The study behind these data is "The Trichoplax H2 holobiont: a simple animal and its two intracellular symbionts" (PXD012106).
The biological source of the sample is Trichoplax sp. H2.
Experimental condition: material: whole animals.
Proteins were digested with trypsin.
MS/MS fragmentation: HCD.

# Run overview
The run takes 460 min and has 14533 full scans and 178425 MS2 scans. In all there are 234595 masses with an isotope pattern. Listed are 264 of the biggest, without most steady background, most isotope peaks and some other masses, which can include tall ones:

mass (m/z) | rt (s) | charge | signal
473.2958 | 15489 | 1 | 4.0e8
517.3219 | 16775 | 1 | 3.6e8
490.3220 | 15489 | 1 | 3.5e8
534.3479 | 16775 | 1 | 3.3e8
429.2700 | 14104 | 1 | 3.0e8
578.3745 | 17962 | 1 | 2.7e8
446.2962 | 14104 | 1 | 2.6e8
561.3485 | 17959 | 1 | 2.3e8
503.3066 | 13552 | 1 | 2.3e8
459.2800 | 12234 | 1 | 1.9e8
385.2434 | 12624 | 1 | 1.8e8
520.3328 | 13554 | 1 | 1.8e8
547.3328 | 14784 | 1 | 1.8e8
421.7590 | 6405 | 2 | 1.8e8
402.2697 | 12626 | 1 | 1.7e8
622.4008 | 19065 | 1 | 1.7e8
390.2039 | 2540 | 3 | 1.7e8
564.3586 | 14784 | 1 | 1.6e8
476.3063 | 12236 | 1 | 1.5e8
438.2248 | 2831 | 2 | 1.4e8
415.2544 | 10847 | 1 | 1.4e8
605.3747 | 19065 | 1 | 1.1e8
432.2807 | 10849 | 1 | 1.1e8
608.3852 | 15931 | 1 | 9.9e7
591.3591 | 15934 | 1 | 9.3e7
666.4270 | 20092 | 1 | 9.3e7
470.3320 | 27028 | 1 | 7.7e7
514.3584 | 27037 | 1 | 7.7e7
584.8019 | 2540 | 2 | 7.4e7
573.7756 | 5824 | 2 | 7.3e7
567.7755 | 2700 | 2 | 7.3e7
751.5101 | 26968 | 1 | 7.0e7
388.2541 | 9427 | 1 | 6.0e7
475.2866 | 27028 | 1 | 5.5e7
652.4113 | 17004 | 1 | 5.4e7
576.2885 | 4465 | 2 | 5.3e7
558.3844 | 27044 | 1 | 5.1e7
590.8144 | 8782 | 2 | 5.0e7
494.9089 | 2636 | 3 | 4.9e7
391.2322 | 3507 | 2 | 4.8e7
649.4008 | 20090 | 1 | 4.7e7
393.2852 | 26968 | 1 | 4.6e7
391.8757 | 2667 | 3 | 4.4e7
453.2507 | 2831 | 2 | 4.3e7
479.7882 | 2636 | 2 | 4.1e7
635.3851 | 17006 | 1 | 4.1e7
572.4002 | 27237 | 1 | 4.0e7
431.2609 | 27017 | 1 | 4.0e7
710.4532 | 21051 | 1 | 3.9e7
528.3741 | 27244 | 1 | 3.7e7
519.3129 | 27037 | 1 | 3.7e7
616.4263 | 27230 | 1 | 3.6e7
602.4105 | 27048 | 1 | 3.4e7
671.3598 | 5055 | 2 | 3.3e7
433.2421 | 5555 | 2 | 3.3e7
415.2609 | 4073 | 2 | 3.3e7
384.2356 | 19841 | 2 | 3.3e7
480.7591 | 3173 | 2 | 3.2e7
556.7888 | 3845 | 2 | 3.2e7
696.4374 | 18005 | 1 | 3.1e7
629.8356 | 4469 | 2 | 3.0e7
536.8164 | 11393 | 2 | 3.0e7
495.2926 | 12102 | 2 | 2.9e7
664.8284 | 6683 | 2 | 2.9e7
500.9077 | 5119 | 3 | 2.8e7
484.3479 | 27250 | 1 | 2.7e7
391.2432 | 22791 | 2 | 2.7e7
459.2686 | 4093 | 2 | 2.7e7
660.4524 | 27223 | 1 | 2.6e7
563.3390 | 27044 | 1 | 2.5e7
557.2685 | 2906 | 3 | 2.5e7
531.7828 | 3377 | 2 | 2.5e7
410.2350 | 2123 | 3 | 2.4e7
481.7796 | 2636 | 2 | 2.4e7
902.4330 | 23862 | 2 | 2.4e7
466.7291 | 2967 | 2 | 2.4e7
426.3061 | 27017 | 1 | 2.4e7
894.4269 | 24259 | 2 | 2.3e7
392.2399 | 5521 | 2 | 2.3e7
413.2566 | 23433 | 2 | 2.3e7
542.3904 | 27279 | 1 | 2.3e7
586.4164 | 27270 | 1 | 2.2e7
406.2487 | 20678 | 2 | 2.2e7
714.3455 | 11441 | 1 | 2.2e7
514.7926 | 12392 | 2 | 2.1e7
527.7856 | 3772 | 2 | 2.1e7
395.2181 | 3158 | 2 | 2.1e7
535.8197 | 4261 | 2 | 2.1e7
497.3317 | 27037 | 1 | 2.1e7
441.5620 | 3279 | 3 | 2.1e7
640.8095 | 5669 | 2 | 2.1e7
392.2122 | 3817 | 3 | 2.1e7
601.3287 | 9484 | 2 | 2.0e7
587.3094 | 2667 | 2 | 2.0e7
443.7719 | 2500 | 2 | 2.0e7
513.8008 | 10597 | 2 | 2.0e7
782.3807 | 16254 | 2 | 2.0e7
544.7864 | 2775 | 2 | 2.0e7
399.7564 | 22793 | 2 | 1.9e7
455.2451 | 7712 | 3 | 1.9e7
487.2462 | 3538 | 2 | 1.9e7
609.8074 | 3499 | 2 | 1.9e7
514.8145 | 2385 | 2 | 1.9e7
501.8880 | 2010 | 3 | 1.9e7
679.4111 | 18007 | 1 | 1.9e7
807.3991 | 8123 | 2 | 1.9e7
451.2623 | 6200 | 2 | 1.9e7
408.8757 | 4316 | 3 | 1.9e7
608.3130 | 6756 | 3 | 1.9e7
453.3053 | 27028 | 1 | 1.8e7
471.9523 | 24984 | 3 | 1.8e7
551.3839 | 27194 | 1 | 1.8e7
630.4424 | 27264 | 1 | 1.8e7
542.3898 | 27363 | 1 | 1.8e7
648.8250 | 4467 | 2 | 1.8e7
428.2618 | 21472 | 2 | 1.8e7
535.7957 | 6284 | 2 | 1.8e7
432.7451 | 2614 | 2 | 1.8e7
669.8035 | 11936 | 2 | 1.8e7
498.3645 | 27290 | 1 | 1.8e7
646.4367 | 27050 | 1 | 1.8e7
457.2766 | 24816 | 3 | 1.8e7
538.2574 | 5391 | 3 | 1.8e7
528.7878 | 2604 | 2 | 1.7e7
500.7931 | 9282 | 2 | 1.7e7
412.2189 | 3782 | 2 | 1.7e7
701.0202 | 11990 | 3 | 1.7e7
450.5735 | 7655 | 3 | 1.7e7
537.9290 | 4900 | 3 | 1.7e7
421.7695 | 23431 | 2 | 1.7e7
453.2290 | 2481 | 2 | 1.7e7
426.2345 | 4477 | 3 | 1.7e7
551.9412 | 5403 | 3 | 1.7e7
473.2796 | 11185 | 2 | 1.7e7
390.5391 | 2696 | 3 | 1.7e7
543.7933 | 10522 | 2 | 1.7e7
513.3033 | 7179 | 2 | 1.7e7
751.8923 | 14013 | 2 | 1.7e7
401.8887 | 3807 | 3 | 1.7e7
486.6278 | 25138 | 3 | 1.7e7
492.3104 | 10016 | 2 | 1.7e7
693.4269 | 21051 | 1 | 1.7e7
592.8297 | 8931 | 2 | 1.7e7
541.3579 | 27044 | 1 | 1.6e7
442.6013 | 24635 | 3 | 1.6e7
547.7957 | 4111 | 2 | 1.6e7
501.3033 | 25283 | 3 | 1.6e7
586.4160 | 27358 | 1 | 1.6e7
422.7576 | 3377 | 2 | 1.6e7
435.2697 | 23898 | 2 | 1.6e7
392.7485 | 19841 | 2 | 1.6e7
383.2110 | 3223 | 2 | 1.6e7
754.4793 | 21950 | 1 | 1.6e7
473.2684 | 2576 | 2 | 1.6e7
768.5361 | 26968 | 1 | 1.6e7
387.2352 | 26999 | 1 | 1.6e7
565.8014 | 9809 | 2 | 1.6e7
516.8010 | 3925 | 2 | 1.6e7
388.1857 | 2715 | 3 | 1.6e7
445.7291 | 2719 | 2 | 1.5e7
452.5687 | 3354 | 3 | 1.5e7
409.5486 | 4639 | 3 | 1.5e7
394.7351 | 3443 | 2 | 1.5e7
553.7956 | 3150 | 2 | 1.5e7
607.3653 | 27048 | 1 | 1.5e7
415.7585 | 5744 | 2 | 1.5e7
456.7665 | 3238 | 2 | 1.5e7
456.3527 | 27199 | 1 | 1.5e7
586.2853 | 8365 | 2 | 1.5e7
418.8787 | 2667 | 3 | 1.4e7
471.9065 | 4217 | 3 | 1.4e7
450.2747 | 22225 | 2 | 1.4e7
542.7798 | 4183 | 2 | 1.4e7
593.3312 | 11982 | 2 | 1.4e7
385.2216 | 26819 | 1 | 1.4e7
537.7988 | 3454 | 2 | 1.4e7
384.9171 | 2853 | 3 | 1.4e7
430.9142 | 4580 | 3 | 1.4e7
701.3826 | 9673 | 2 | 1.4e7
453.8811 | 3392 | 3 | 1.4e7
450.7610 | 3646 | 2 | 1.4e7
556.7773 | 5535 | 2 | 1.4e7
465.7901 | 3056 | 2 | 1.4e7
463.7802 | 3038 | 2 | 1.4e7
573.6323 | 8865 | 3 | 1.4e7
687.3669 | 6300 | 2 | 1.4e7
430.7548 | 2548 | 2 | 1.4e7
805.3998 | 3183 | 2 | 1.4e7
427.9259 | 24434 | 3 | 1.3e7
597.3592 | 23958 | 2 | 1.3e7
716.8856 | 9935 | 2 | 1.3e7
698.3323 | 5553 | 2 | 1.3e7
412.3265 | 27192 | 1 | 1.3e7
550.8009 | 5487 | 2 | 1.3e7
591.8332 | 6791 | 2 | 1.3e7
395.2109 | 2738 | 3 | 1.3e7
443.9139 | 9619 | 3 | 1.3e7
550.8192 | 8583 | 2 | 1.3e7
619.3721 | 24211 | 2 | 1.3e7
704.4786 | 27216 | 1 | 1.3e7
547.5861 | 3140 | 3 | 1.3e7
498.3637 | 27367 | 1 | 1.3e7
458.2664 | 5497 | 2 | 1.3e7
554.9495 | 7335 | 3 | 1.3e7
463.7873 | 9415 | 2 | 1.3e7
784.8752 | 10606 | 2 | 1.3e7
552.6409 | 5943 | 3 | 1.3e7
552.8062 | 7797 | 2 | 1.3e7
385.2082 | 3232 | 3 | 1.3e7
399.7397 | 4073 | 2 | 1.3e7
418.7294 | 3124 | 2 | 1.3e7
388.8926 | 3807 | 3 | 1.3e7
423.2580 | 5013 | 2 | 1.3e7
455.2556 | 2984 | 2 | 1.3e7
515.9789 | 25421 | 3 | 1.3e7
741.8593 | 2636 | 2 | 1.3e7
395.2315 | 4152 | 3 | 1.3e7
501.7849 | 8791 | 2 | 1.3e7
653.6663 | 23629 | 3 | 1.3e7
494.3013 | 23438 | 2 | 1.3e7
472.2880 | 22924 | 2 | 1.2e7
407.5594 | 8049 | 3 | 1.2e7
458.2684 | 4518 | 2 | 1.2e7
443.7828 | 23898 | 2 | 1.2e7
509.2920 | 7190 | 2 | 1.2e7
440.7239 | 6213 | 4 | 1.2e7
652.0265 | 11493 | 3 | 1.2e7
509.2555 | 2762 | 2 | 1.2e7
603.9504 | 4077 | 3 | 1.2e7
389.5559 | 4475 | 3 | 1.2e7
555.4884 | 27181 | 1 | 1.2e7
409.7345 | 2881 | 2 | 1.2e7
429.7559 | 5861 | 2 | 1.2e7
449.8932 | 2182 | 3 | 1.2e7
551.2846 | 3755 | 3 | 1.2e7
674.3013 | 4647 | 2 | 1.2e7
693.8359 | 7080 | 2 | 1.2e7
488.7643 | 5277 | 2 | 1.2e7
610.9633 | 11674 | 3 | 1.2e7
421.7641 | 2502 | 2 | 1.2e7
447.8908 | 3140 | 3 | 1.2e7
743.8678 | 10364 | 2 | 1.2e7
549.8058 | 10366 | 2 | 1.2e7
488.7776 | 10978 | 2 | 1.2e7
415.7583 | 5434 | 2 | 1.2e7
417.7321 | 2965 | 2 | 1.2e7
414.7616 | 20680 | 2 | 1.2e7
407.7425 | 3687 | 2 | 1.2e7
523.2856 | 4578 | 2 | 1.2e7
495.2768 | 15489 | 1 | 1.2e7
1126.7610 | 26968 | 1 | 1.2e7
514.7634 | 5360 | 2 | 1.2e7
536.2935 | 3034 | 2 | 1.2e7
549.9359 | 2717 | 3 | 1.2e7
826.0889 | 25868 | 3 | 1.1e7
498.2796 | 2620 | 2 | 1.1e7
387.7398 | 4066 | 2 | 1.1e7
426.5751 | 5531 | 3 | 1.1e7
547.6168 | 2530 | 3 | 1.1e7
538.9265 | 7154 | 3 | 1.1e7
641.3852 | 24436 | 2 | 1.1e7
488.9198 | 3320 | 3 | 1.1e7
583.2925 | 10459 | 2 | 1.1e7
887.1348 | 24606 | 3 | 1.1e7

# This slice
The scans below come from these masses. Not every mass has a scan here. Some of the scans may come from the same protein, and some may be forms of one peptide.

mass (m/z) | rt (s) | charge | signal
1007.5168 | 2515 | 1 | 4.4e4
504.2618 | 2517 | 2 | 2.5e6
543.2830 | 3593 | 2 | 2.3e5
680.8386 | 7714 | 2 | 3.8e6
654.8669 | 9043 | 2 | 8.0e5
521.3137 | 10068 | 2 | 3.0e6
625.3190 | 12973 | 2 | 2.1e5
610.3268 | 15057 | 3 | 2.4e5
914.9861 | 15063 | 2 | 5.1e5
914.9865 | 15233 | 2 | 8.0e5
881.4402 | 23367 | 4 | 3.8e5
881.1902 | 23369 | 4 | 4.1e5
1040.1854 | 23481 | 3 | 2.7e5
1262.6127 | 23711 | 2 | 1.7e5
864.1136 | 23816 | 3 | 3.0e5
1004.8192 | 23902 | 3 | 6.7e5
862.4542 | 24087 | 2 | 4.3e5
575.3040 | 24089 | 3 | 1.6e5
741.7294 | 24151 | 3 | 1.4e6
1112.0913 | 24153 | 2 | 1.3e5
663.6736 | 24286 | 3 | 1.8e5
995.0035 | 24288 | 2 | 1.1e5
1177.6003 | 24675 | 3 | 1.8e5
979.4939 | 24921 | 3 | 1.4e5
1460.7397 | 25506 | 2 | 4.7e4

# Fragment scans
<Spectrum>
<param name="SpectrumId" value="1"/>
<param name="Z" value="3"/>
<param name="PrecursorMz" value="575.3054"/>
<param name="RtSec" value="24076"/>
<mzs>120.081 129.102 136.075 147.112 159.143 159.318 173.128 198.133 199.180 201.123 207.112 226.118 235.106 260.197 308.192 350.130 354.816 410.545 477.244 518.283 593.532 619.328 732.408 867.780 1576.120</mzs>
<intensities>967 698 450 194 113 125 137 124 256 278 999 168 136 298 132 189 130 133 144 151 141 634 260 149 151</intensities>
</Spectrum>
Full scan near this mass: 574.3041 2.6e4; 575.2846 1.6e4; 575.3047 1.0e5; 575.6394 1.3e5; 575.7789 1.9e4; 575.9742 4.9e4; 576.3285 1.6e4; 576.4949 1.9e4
Best candidate: SFDISLSEIITEELK
P(correct): 99%
Protein: Glutathione reductase (TRIADDRAFT_52087, B3RLQ8, Trichoplax adhaerens)
Peak identities:
207.11: a2+
120.08: imm. F
129.10: y1-H2O+
619.33: y5+
260.20: y2+
201.12: IS internal
732.41: y6+
147.11: y1+
350.13: b3+
518.28: y4+
173.13: IS-CO internal
235.11: b2+

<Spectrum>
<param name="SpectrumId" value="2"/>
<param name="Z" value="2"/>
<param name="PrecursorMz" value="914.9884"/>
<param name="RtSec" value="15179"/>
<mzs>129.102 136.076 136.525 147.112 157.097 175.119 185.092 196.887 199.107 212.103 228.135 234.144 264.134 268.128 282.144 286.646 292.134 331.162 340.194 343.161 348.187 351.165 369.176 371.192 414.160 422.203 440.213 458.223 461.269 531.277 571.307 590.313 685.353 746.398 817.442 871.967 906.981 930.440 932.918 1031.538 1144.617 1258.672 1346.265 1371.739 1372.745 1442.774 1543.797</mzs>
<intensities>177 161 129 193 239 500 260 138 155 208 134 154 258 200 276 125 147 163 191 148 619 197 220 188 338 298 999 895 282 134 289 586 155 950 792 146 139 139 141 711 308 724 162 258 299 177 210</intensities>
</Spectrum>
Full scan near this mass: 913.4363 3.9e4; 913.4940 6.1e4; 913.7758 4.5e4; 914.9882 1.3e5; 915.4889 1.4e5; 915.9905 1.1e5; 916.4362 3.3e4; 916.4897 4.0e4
Best candidate: SPTTAINLDVAGVELNSK
P(correct): 99%
Protein: Glutathione reductase (TRIADDRAFT_52087, B3RLQ8, Trichoplax adhaerens)
Peak identities:
440.21: b5-H2O+
746.40: y7+
458.22: b5+
817.44: y8+
1258.67: y12+
1031.54: y10+
348.19: y3+
590.31: y5+
1144.62: y11+
1372.75: y13+ isotope
571.31: b6+
461.27: y4+
185.09: b2+
1371.74: y13+
157.10: a2+
369.18: b4-H2O+
268.13: b3-H2O+
147.11: y1+
371.19: PTTA internal
1442.77: y14+
129.10: y1-H2O+
331.16: y3-NH3+
199.11: PT internal
685.35: b7+
234.14: y2+
343.16: NLD internal
228.14: IN internal

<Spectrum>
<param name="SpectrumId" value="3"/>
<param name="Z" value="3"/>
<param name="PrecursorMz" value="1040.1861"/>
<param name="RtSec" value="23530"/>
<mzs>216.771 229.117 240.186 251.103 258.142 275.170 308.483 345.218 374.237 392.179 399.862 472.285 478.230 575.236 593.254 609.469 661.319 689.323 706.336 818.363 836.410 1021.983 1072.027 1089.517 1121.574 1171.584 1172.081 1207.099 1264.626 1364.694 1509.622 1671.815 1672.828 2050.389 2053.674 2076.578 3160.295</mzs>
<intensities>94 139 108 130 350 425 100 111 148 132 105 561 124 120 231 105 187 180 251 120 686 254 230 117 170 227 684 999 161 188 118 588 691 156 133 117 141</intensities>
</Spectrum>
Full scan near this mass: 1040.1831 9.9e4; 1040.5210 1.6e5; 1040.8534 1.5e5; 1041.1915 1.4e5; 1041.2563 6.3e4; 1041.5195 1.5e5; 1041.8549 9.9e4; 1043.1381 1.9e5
Best candidate: LDYSNIATVVFSHPPMGTVGLTEDEAVQK
P(correct): 90%
Protein: Glutathione reductase (TRIADDRAFT_52087, B3RLQ8, Trichoplax adhaerens)
Peak identities:
1207.10: y23++
1672.83: y16+ isotope
836.41: y16++
1671.82: y16+
275.17: y2+
258.14: y2-NH3+
1021.98: y19++
706.34: b6+
593.25: b5+
1171.58: y22++
374.24: y3+
229.12: b2+
392.18: b3+
251.10: YS internal
575.24: b5-H2O+

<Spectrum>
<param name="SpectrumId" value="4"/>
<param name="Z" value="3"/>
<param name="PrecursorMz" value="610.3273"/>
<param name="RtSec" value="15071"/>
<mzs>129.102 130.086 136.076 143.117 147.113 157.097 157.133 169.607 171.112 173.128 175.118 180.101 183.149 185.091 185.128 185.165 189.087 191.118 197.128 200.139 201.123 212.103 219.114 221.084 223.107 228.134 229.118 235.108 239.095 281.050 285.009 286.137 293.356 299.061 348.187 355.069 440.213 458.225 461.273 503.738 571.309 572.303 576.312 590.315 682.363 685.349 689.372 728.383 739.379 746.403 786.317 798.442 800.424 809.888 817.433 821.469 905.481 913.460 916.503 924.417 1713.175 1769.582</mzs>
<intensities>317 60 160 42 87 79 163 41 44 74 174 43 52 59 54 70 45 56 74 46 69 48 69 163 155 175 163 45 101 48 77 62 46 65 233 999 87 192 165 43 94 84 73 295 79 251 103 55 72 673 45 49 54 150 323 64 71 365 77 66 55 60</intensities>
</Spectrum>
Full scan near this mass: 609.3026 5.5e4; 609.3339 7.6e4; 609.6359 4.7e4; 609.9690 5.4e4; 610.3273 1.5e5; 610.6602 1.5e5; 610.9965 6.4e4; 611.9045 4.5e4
The same neutral mass as scan 2, in a different charge state, but 2 min earlier. The peaks in common include scan 2's b6+, b7+, y1+, y3+, y4+, y5+, y7+ and y8+.
Best candidate: SPTTAINLDVAGVELNSK
P(correct): 99%
Protein: Glutathione reductase (TRIADDRAFT_52087, B3RLQ8, Trichoplax adhaerens)
Peak identities:
746.40: y7+
913.46: b9+
817.43: y8+
129.10: y1-H2O+
590.32: y5+
685.35: b7+
348.19: y3+
458.23: b5+
228.13: IN internal
461.27: y4+
157.13: AI-CO internal
229.12: LD internal
689.37: y6+
571.31: b6+
147.11: y1+
440.21: b5-H2O+
572.30: y5-H2O+
157.10: a2+
916.50: y9+
201.12: LD-CO internal
286.14: b3+
130.09: y1-NH3+
185.09: b2+
728.38: y7-H2O+
800.42: y8-NH3+
185.13: AI internal
798.44: b8+
200.14: IN-CO internal
171.11: VA internal
143.12: VA-CO internal

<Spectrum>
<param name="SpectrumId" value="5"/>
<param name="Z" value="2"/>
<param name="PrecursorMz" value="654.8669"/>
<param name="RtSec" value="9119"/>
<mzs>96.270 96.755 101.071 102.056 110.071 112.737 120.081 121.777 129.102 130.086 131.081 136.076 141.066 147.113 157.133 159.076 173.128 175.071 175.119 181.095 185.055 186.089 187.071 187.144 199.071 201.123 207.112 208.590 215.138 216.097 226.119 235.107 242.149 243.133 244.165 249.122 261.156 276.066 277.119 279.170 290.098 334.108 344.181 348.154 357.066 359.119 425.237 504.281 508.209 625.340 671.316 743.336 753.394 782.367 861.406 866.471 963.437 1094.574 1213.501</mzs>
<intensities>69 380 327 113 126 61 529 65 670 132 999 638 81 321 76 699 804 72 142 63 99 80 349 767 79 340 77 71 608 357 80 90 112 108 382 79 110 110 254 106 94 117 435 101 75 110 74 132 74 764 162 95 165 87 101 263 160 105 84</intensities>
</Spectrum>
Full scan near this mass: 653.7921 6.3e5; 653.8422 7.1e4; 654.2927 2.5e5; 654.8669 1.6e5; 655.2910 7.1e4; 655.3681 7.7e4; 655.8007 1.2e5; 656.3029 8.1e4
Best candidate: TIEVLQPNPAAR
P(correct): 99%
Protein: Endophilin-A (TRIADDRAFT_22026, B3RRQ8, Trichoplax adhaerens)
Peak identities:
187.14: a2+
625.34: y6+
215.14: b2+
344.18: b3+
101.07: imm. Q
753.39: y7+
175.12: y1+
102.06: imm. E
425.24: b4-H2O+

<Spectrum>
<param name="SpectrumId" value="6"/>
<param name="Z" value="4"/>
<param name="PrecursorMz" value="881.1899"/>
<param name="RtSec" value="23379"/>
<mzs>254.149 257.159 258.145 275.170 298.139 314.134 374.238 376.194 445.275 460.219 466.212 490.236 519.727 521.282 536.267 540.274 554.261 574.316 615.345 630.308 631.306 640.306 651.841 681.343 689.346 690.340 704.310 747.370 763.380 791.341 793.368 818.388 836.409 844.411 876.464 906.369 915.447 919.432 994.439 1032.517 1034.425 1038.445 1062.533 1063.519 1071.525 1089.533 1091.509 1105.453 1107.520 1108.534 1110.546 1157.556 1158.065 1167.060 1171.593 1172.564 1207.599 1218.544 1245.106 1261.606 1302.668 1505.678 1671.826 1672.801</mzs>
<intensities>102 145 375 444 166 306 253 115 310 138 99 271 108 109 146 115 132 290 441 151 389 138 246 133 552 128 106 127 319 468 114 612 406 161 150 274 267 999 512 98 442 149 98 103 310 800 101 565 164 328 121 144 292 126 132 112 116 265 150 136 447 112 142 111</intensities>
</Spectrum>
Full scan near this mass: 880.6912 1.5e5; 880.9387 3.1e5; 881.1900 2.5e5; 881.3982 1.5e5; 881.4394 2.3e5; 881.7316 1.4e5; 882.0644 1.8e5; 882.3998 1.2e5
Best candidate: ADSKLDYSNIATVVFSHPPMGTVGLTEDEAVQK as its M+2 isotope
P(correct): 99%
Protein: Glutathione reductase (TRIADDRAFT_52087, B3RLQ8, Trichoplax adhaerens)
Peak identities:
919.43: y8+
1089.53: y10+
818.39: y7+
689.35: y6+
994.44: b9+
275.17: y2+
836.41: y16++
631.31: b12-H2O++
258.15: b5++
445.28: y4+
1071.53: y20++
1158.07: b22-NH3++
574.32: y5+
374.24: y3+
1107.52: b10+
630.31: b6+
536.27: y10-H2O++
257.16: y2-H2O+
1157.56: b22-H2O++
1671.83: y16+
640.31: b12++
460.22: y8++
1261.61: b12-H2O+
681.34: b13-NH3++
1171.59: y22++
554.26: b10++
1207.60: b23-NH3++
793.37: b7+
1062.53: y20-H2O++
1032.52: y9+

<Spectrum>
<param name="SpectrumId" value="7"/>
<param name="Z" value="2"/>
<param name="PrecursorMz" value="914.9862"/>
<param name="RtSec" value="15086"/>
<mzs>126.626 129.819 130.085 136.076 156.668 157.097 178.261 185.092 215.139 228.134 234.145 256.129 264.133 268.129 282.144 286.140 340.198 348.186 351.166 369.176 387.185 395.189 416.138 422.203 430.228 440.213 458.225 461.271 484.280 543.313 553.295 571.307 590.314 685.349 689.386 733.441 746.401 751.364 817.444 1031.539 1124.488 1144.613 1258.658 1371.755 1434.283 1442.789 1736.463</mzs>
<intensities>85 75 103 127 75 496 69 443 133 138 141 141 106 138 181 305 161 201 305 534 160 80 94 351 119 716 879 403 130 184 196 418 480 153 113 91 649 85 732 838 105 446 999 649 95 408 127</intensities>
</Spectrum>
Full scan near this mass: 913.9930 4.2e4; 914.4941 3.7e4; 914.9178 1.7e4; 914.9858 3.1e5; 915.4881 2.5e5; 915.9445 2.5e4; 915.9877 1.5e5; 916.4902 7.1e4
Same neutral mass as scan 4, in a different charge state and at about the same time. Shared peaks include scan 4's b6+, b7+, y3+, y4+, y5+, y6+, y7+ and y8+.
Best candidate: SPTTAINLDVAGVELNSK
P(correct): 99%
Protein: Glutathione reductase (TRIADDRAFT_52087, B3RLQ8, Trichoplax adhaerens)
Peak identities:
1258.66: y12+
458.23: b5+
1031.54: y10+
817.44: y8+
440.21: b5-H2O+
1371.76: y13+
746.40: y7+
369.18: b4-H2O+
157.10: a2+
590.31: y5+
1144.61: y11+
185.09: b2+
571.31: b6+
1442.79: y14+
461.27: y4+
286.14: b3+
348.19: y3+
553.30: b6-H2O+
543.31: a6+
387.19: b4+
685.35: b7+
234.15: y2+
228.13: IN internal
268.13: b3-H2O+
430.23: a5+
689.39: y6+
130.09: y1-NH3+

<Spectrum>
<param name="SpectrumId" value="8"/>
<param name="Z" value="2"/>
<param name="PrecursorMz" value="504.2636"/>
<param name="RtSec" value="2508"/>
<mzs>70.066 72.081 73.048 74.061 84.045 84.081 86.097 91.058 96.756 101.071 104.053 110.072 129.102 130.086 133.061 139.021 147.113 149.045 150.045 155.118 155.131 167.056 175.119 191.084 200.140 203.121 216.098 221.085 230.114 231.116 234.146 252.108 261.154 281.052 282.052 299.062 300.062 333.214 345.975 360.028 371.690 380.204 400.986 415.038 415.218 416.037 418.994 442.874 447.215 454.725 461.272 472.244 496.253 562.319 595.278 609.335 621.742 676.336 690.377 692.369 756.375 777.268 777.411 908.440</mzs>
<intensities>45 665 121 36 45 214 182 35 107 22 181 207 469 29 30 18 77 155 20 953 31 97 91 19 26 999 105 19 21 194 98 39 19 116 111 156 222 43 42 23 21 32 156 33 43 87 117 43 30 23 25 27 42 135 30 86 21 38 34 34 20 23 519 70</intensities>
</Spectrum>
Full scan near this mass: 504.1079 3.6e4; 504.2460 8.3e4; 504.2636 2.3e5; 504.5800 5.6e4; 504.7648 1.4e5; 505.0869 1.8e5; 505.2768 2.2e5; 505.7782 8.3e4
Best candidate: VMSQTQVSK
P(correct): 99%
Protein: Glutathione reductase (TRIADDRAFT_52087, B3RLQ8, Trichoplax adhaerens)
Peak identities:
203.12: a2+
72.08: imm. V
777.41: y7+
129.10: y1-H2O+
84.08: imm. K-NH3
231.12: b2+
104.05: imm. M
562.32: y5+
216.10: SQ internal
234.15: y2+
147.11: y1+
84.05: imm. Q-NH3
333.21: y3+
74.06: imm. T
690.38: y6+
380.20: y7-H2O++
130.09: y1-NH3+
461.27: y4+
454.73: y8++
101.07: imm. Q
230.11: QT internal
756.38: b7-H2O+

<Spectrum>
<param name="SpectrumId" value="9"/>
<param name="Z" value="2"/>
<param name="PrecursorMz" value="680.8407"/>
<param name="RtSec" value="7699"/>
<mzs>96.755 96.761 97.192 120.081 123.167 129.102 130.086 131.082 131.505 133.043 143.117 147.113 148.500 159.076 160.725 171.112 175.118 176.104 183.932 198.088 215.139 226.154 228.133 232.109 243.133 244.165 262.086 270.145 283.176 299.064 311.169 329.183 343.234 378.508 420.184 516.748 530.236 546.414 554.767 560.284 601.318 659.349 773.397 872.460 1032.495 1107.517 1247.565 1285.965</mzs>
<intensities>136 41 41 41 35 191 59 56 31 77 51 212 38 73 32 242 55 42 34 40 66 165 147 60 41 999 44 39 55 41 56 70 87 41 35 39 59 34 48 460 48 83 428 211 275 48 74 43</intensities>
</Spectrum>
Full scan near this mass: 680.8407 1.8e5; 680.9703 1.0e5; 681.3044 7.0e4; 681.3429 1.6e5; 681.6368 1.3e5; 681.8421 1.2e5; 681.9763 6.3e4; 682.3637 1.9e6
Best candidate: IGGTC[Carbamidomethyl]VNVGC[Carbamidomethyl]VPK
P(correct): 99%
Protein: Glutathione reductase (TRIADDRAFT_52087, B3RLQ8, Trichoplax adhaerens)
Peak identities:
244.17: y2+
560.28: y5+
773.40: y7+
1032.50: y9+
171.11: b2+
147.11: y1+
872.46: y8+
129.10: y1-H2O+
226.15: y2-H2O+
228.13: b3+
343.23: y3+
659.35: y6+
133.04: imm. C(cam)
1247.57: y12+
159.08: GT internal
329.18: b4+
130.09: y1-NH3+
311.17: b4-H2O+
131.08: GT-CO internal
143.12: a2+
262.09: TC[Carbamidomethyl] internal
516.75: y9++

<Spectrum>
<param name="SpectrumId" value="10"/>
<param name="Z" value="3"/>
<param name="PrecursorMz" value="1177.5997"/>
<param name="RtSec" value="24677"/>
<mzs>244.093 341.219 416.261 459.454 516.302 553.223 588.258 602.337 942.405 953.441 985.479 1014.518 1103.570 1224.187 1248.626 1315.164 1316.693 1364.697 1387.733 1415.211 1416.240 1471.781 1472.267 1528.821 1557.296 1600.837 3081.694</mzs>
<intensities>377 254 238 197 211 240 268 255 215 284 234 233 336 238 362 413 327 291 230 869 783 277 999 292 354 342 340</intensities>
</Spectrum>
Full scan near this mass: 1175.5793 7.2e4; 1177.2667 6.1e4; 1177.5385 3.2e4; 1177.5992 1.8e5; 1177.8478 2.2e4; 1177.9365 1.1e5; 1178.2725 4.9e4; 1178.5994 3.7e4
Best candidate: NESSGLLTVDLQTEGDIKEIANVDC[Carbamidomethyl]LLWAIGR as its M+1 isotope
P(correct): 90%
Protein: Glutathione reductase (TRIADDRAFT_52087, B3RLQ8, Trichoplax adhaerens)
Peak identities:
1415.21: y25++
1315.16: y23++
244.09: b2+
1248.63: y22-H2O++
1103.57: y9+
1316.69: y11+
1364.70: y24++
1471.78: y26++
588.26: b6+
602.34: y5+
416.26: y4+
1387.73: y12+

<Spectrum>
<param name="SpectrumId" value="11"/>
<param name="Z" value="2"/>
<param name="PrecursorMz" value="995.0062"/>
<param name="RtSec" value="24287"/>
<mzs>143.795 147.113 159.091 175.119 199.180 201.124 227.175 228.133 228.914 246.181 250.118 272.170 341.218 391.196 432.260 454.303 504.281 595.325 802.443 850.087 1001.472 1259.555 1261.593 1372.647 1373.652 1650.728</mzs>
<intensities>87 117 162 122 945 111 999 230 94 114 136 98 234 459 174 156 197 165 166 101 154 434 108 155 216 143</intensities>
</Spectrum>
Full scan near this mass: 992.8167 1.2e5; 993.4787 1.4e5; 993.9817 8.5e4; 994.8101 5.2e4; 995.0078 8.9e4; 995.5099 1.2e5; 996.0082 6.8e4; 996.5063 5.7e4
Best candidate: LLINYIEENYEYWVK
P(correct): 98%
Protein: Phosphodiesterase (TRIADDRAFT_22319, B3RSH4, Trichoplax adhaerens)
Peak identities:
227.18: b2+
199.18: a2+
391.20: INY internal
1259.56: y9+
341.22: LIN internal
228.13: IN internal
1373.65: y10+ isotope
504.28: LINY internal
432.26: y3+
595.33: y4+
159.09: imm. W
454.30: b4+
1372.65: y10+
1001.47: y7+
147.11: y1+
246.18: y2+

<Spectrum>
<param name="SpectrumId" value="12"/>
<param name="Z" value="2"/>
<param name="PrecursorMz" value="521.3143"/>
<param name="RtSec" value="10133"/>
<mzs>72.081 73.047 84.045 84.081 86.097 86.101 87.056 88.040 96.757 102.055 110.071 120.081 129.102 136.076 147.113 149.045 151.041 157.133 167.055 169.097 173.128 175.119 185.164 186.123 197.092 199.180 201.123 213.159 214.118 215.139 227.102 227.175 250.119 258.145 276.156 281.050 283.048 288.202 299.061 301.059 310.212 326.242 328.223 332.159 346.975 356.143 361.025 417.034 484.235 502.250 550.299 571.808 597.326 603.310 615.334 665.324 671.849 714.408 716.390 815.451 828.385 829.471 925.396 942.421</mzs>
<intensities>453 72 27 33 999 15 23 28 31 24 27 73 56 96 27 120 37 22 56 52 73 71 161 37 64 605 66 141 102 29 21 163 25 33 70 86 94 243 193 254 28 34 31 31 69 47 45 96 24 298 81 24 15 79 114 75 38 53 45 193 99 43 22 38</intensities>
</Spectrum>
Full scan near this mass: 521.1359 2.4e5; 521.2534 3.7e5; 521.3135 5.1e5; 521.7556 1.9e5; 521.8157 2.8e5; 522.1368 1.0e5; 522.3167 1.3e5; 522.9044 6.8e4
Best candidate: LITVLPEEK
P(correct): 99%
Protein: Glutathione reductase (TRIADDRAFT_52087, B3RLQ8, Trichoplax adhaerens)
Peak identities:
86.10: imm. L/I
199.18: a2+
72.08: imm. V
502.25: y4+
815.45: y7+
227.18: b2+
185.16: VL-CO internal
213.16: VL internal
615.33: y5+
173.13: TV-CO internal
276.16: y2+
201.12: TV internal
129.10: y1-H2O+
714.41: y6+
356.14: PEE internal
84.08: imm. K-NH3
258.15: y2-H2O+
328.22: b3+
215.14: IT internal
310.21: b3-H2O+
84.05: imm. E-H2O
147.11: y1+
102.06: imm. E
484.24: y4-H2O+
227.10: PE internal
597.33: y5-H2O+

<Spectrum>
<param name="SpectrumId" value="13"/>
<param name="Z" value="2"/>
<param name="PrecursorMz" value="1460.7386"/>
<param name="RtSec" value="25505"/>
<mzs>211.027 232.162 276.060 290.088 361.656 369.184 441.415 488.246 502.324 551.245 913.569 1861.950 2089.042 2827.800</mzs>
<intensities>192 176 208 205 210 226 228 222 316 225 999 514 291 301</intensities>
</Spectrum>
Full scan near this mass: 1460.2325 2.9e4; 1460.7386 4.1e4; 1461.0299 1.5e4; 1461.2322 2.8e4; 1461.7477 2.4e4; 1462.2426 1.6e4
Best candidate: ELAESGMINLFDNESDQIGQLLELIK as its M+1 isotope
P(correct): 60%
Protein: Endophilin-A (TRIADDRAFT_22026, B3RRQ8, Trichoplax adhaerens), if the peptide is right
Peak identities:
913.57: y8+
1861.95: y16+
502.32: y4+
2089.04: y18+

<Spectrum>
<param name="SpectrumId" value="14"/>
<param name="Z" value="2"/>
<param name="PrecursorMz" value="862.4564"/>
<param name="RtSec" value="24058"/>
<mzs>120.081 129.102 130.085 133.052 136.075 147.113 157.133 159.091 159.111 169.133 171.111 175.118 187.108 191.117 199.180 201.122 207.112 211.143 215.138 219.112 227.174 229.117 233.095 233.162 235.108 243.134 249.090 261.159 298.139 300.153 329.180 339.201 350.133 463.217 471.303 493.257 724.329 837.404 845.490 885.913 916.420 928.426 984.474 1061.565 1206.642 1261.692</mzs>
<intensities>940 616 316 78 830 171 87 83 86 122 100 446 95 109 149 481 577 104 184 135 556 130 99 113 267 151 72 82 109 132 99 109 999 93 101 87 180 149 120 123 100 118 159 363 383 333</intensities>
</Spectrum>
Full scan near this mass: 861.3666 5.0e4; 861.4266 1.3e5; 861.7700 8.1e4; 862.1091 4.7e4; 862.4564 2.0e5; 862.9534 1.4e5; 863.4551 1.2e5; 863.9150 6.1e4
Same neutral mass as scan 1, at another charge and at about the same time. Shared peaks include scan 1's b2+, b3+ and y1+.
Best candidate: SFDISLSEIITEELK
P(correct): 99%
Protein: Glutathione reductase (TRIADDRAFT_52087, B3RLQ8, Trichoplax adhaerens)
Peak identities:
350.13: b3+
120.08: imm. F
129.10: y1-H2O+
207.11: a2+
227.17: II internal
201.12: IS internal
1206.64: b11+
1061.57: y9+
1261.69: y11+
130.09: y1-NH3+
235.11: b2+
215.14: IT internal
147.11: y1+
243.13: EI internal
199.18: II-CO internal
229.12: DI internal
845.49: y7+
463.22: b4+

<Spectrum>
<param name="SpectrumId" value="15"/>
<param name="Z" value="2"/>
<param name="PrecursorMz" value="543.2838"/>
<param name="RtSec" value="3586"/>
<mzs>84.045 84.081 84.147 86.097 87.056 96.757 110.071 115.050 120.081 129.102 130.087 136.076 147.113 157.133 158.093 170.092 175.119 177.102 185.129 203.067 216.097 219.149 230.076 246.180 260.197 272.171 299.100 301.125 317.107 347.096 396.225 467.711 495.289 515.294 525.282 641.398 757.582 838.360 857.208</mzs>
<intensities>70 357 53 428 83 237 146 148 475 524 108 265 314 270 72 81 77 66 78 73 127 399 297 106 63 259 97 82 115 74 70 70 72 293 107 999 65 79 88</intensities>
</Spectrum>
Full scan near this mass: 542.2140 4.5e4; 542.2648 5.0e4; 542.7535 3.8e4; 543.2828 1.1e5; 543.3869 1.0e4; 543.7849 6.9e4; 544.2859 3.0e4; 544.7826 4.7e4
Best candidate: GGDSQPNALVK
P(correct): 99%
Protein: Phosphodiesterase (TRIADDRAFT_22319, B3RSH4, Trichoplax adhaerens)
Peak identities:
641.40: y6+
129.10: y1-H2O+
86.10: imm. L/I
84.08: imm. K-NH3
147.11: y1+
230.08: b3+
115.05: b2+
317.11: b4+
130.09: y1-NH3+
246.18: y2+
299.10: b4-H2O+
87.06: a2+
495.29: PNALV internal
84.05: imm. Q-NH3
396.23: PNAL internal

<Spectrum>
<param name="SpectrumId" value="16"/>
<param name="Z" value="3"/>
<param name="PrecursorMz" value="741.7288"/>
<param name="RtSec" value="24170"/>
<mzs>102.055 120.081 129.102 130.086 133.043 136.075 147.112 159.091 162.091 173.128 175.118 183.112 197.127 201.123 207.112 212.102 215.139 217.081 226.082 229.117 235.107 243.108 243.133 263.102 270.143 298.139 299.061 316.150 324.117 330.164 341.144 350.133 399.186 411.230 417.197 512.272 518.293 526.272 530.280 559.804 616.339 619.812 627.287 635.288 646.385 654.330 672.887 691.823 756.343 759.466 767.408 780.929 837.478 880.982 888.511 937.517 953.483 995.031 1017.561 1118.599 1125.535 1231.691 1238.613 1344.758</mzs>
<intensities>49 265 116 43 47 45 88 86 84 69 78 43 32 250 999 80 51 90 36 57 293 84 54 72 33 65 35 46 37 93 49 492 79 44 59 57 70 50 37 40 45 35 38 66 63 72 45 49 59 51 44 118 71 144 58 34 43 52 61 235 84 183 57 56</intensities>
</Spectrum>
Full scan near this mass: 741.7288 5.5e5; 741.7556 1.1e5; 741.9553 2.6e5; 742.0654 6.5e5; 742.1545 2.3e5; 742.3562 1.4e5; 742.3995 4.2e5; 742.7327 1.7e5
Against scan 14, this peptide measures about 499.27 Da heavier. Recurring here: scan 14's b2+, b3+ and y1+. Moved by the same mass: scan 14's y7+ to 1344.76 (y12+ here).
Best candidate: SFDISLSEIITEELKNTGVK
P(correct): 99%
Protein: Glutathione reductase (TRIADDRAFT_52087, B3RLQ8, Trichoplax adhaerens)
Peak identities:
207.11: a2+
350.13: b3+
235.11: b2+
120.08: imm. F
201.12: IS internal
1118.60: y10+
1231.69: y11+
880.98: y16++
780.93: y14++
129.10: y1-H2O+
330.16: LSE internal
217.08: SE internal
147.11: y1+
263.10: FD internal
837.48: y15++
518.29: y5+
173.13: IS-CO internal
298.14: DIS-H2O internal
646.39: y6+
1017.56: y9+
417.20: SLSE internal
888.51: y8+
229.12: DI internal
1344.76: y12+
243.13: EI internal
995.03: y18++
215.14: IT internal
759.47: y7+
102.06: imm. E
316.15: DIS internal
672.89: y12++
616.34: y11++
183.11: IS-H2O internal
130.09: y1-NH3+
559.80: y10++
937.52: y17++
197.13: IT-H2O internal

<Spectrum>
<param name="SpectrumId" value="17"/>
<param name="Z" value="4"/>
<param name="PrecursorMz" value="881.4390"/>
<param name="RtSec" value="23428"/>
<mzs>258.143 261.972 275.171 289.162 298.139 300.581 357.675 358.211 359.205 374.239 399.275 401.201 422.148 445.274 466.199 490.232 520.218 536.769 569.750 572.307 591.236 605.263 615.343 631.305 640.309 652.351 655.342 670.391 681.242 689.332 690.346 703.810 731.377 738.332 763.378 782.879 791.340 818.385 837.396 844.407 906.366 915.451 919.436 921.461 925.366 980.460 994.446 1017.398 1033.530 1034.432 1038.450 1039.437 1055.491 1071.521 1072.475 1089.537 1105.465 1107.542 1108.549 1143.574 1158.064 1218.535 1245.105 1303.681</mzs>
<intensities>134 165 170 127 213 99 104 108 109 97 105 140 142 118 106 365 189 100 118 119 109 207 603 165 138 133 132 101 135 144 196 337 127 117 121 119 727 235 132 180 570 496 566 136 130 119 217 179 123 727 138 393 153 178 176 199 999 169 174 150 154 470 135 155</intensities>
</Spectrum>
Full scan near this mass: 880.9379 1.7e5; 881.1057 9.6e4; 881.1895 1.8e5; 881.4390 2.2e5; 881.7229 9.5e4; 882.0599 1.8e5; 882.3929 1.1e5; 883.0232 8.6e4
Best candidate: ADSKLDYSNIATVVFSHPPMGTVGLTEDEAVQK as its M+3 isotope
P(correct): 90%
Protein: Glutathione reductase (TRIADDRAFT_52087, B3RLQ8, Trichoplax adhaerens)
Peak identities:
919.44: y8+
818.39: y7+
994.45: b9+
1089.54: y10+
1071.52: y20++
1108.55: b10+ isotope
275.17: y2+
1107.54: b10+
631.31: b12-H2O++
1158.06: b22-NH3++
640.31: b12++
258.14: b5++
445.27: y4+
536.77: y10-NH3++
374.24: y3+

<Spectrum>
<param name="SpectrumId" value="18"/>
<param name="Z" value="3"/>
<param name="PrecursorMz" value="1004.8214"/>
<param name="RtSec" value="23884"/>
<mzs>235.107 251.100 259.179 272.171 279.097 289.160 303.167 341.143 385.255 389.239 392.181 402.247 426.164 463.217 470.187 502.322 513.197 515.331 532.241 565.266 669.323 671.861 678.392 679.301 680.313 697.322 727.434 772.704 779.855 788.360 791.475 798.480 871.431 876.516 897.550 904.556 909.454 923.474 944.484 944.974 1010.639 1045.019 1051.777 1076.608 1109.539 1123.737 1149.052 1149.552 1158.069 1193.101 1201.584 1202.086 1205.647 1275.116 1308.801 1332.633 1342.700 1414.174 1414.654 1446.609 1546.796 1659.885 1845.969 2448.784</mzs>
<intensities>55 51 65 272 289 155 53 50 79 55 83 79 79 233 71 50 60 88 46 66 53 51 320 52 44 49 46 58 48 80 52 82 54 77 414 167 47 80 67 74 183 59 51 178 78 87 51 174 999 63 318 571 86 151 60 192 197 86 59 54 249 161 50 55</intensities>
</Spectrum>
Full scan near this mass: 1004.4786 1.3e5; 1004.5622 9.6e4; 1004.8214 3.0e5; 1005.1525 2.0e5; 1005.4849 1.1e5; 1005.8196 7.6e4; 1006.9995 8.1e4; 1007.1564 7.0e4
Best candidate: ALYDFSPENEGELGFHEGDLIYLINR as its M+1 isotope
P(correct): 99%
Protein: Endophilin-A (TRIADDRAFT_22026, B3RRQ8, Trichoplax adhaerens)
Peak identities:
1158.07: y20++
1202.09: y21++ isotope
678.39: y5+
1201.58: y21++
279.10: YD internal
1546.80: y13+
463.22: b4+
1342.70: y11+
1332.63: y23++
1076.61: y9+
1149.55: y20-NH3++
904.56: y7+
1659.89: y14+
289.16: y2+
1275.12: y22++
515.33: y4+
1414.17: y24++
1205.65: y10+
392.18: LYD internal
923.47: y16++
402.25: y3+
426.16: YDF internal
1109.54: y19++
470.19: PENE internal
513.20: YDFS internal
1045.02: y18++
235.11: FS internal
669.32: a6+
679.30: b6-H2O+
791.48: y6+
251.10: YD-CO internal
671.86: y11++
1149.05: y20-H2O++
341.14: PEN internal
1845.97: y16+
697.32: b6+

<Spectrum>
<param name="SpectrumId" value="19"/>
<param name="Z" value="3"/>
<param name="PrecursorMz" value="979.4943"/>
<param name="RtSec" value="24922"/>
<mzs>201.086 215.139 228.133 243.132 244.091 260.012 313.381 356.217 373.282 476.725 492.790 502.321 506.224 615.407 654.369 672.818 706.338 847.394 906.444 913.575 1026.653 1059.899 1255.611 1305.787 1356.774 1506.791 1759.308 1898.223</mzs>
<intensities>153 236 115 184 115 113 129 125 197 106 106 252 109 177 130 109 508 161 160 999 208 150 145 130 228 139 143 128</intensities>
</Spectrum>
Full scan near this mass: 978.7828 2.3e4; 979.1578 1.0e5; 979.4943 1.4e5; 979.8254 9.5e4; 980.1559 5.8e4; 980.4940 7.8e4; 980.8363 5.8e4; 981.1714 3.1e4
Best candidate: ELAESGM[Oxidation]INLFDNESDQIGQLLELIK as its M+1 isotope
P(correct): 90%
Protein: Endophilin-A (TRIADDRAFT_22026, B3RRQ8, Trichoplax adhaerens)
Peak identities:
913.58: y8+
502.32: y4+
215.14: a2+
1356.77: y12+
1026.65: y9+
373.28: y3+
243.13: b2+
615.41: y5+
847.39: b8+
201.09: AE internal
356.22: LLE internal
228.13: IN internal
244.09: NE internal

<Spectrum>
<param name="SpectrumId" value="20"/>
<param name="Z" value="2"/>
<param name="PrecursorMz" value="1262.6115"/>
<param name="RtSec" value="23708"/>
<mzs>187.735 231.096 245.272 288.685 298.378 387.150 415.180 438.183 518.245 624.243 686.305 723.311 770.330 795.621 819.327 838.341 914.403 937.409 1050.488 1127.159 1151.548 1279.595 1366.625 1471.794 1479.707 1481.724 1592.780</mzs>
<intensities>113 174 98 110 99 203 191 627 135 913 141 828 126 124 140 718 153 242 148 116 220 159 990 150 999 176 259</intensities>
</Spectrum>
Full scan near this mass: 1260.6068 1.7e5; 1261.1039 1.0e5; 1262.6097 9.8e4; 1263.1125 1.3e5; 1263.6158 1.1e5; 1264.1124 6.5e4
Best candidate: SSTELGEDLILSQTLVDVGEC[Carbamidomethyl]MK
P(correct): 99%
Protein: Endophilin-A (TRIADDRAFT_22026, B3RRQ8, Trichoplax adhaerens)
Peak identities:
1479.71: y13+
1366.63: y12+
624.24: y5+
723.31: y6+
838.34: y7+
438.18: y3+
1592.78: y14+
937.41: y8+
1151.55: y10+
387.15: b4-H2O+
415.18: LGED internal
231.10: TE internal
1279.60: y11+
914.40: b9-H2O+
1050.49: y9+
686.31: b7-H2O+
819.33: b8+
518.25: b5+

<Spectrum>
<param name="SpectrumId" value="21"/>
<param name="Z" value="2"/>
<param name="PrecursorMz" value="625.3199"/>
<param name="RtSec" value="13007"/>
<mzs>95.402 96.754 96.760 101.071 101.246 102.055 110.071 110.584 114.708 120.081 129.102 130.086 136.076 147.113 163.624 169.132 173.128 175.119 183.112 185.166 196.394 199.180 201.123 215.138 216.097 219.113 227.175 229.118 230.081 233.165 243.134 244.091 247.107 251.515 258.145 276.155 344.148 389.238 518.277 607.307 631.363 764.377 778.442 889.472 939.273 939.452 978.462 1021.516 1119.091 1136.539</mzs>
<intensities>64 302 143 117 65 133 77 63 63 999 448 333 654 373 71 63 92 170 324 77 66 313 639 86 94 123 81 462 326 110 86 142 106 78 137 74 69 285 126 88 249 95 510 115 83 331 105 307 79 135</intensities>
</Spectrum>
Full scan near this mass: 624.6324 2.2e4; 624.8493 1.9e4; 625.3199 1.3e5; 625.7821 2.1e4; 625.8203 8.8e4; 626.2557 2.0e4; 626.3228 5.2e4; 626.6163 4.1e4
Best candidate: LDDQFLELEK
P(correct): 99%
Protein: Endophilin-A (TRIADDRAFT_22026, B3RRQ8, Trichoplax adhaerens)
Peak identities:
120.08: imm. F
201.12: a2+
778.44: y6+
229.12: b2+
129.10: y1-H2O+
147.11: y1+
130.09: y1-NH3+
1021.52: y8+
389.24: y3+
631.36: y5+
244.09: DQ internal
258.15: y2-H2O+
1136.54: y9+
102.06: imm. E
518.28: y4+
101.07: imm. Q
889.47: y7-NH3+
216.10: DQ-CO internal
215.14: LE-CO internal
243.13: LE internal
276.16: y2+
344.15: b3+

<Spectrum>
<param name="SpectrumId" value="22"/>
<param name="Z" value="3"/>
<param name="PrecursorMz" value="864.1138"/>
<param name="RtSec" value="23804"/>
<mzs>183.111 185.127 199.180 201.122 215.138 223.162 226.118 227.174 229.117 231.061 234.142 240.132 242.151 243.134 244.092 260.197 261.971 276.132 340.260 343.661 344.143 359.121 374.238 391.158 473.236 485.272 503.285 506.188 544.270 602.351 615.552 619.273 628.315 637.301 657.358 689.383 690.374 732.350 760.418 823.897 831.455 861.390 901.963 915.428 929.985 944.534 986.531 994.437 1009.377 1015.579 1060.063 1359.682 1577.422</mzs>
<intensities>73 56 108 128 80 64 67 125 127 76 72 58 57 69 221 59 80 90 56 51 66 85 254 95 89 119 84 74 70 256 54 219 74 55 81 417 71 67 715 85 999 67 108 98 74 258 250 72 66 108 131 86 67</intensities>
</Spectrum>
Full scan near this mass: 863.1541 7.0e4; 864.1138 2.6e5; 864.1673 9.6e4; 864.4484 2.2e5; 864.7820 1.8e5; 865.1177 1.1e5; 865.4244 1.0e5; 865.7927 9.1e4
Best candidate: LDDQFLELEKQTDALAASVENIK
P(correct): 99%
Protein: Endophilin-A (TRIADDRAFT_22026, B3RRQ8, Trichoplax adhaerens)
Peak identities:
831.46: y8+
760.42: y7+
689.38: y6+
944.53: y9+
602.35: y5+
374.24: y3+
986.53: y18++
244.09: DQ internal
619.27: b5+
1060.06: y19++
201.12: a2+
229.12: b2+
485.27: y4-H2O+
1015.58: y10+
391.16: DQF internal
276.13: QF internal
473.24: KQTD internal
1359.68: b11+
359.12: DDQ internal
823.90: b14++
503.29: y4+
215.14: LE-CO internal
231.06: DD internal
506.19: DDQF internal
929.99: y17++
243.13: LE internal
732.35: b6+
861.39: b7+
344.14: b3+
260.20: y2+
185.13: AL internal

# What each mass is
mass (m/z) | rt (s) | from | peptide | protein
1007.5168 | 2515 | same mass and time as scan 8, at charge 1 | VMSQTQVSK | Glutathione reductase (B3RLQ8)
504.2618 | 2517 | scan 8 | VMSQTQVSK | Glutathione reductase (B3RLQ8)
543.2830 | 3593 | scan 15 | GGDSQPNALVK | Phosphodiesterase (B3RSH4)
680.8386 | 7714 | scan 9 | IGGTC[Carbamidomethyl]VNVGC[Carbamidomethyl]VPK | Glutathione reductase (B3RLQ8)
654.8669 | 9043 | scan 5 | TIEVLQPNPAAR | Endophilin-A (B3RRQ8)
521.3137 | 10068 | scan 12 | LITVLPEEK | Glutathione reductase (B3RLQ8)
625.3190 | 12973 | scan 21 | LDDQFLELEK | Endophilin-A (B3RRQ8)
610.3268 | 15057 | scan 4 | SPTTAINLDVAGVELNSK | Glutathione reductase (B3RLQ8)
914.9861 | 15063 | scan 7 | SPTTAINLDVAGVELNSK | Glutathione reductase (B3RLQ8)
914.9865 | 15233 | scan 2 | SPTTAINLDVAGVELNSK | Glutathione reductase (B3RLQ8)
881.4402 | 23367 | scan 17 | ADSKLDYSNIATVVFSHPPMGTVGLTEDEAVQK as its M+3 isotope | Glutathione reductase (B3RLQ8)
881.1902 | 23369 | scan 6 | ADSKLDYSNIATVVFSHPPMGTVGLTEDEAVQK as its M+2 isotope | Glutathione reductase (B3RLQ8)
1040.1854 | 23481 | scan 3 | LDYSNIATVVFSHPPMGTVGLTEDEAVQK | Glutathione reductase (B3RLQ8)
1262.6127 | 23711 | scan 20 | SSTELGEDLILSQTLVDVGEC[Carbamidomethyl]MK | Endophilin-A (B3RRQ8)
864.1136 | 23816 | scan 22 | LDDQFLELEKQTDALAASVENIK | Endophilin-A (B3RRQ8)
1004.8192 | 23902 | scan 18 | ALYDFSPENEGELGFHEGDLIYLINR as its M+1 isotope | Endophilin-A (B3RRQ8)
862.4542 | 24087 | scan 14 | SFDISLSEIITEELK | Glutathione reductase (B3RLQ8)
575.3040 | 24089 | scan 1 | SFDISLSEIITEELK | Glutathione reductase (B3RLQ8)
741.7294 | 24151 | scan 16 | SFDISLSEIITEELKNTGVK | Glutathione reductase (B3RLQ8)
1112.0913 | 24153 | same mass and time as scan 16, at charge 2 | SFDISLSEIITEELKNTGVK | Glutathione reductase (B3RLQ8)
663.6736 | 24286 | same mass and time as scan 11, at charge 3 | LLINYIEENYEYWVK | Phosphodiesterase (B3RSH4)
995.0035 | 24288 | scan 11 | LLINYIEENYEYWVK | Phosphodiesterase (B3RSH4)
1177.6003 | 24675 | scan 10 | NESSGLLTVDLQTEGDIKEIANVDC[Carbamidomethyl]LLWAIGR as its M+1 isotope | Glutathione reductase (B3RLQ8)
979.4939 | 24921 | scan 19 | ELAESGM[Oxidation]INLFDNESDQIGQLLELIK as its M+1 isotope | Endophilin-A (B3RRQ8)
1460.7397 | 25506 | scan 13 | ELAESGMINLFDNESDQIGQLLELIK as its M+1 isotope (uncertain) | Endophilin-A (B3RRQ8), if the peptide is right

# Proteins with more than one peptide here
- Scans 1, 2, 3, 4, 6, 7, 8, 9, 10, 12, 14, 16 and 17: 9 peptides of Glutathione reductase (TRIADDRAFT_52087, B3RLQ8, Trichoplax adhaerens). These scans cover residues 42-54, 208-236, 240-289, 337-369 and 400-408 of its 457 residues.
- Scans 5, 18, 19, 20, 21 and 22: 6 peptides of Endophilin-A (TRIADDRAFT_22026, B3RRQ8, Trichoplax adhaerens). These scans cover residues 29-51, 54-65, 100-122, 198-223 and 310-335 of its 364 residues. Scan 13 may belong here too.
- Scans 11 and 15: 2 peptides of Phosphodiesterase (TRIADDRAFT_22319, B3RSH4, Trichoplax adhaerens). These scans cover residues 355-380 of its 424 residues.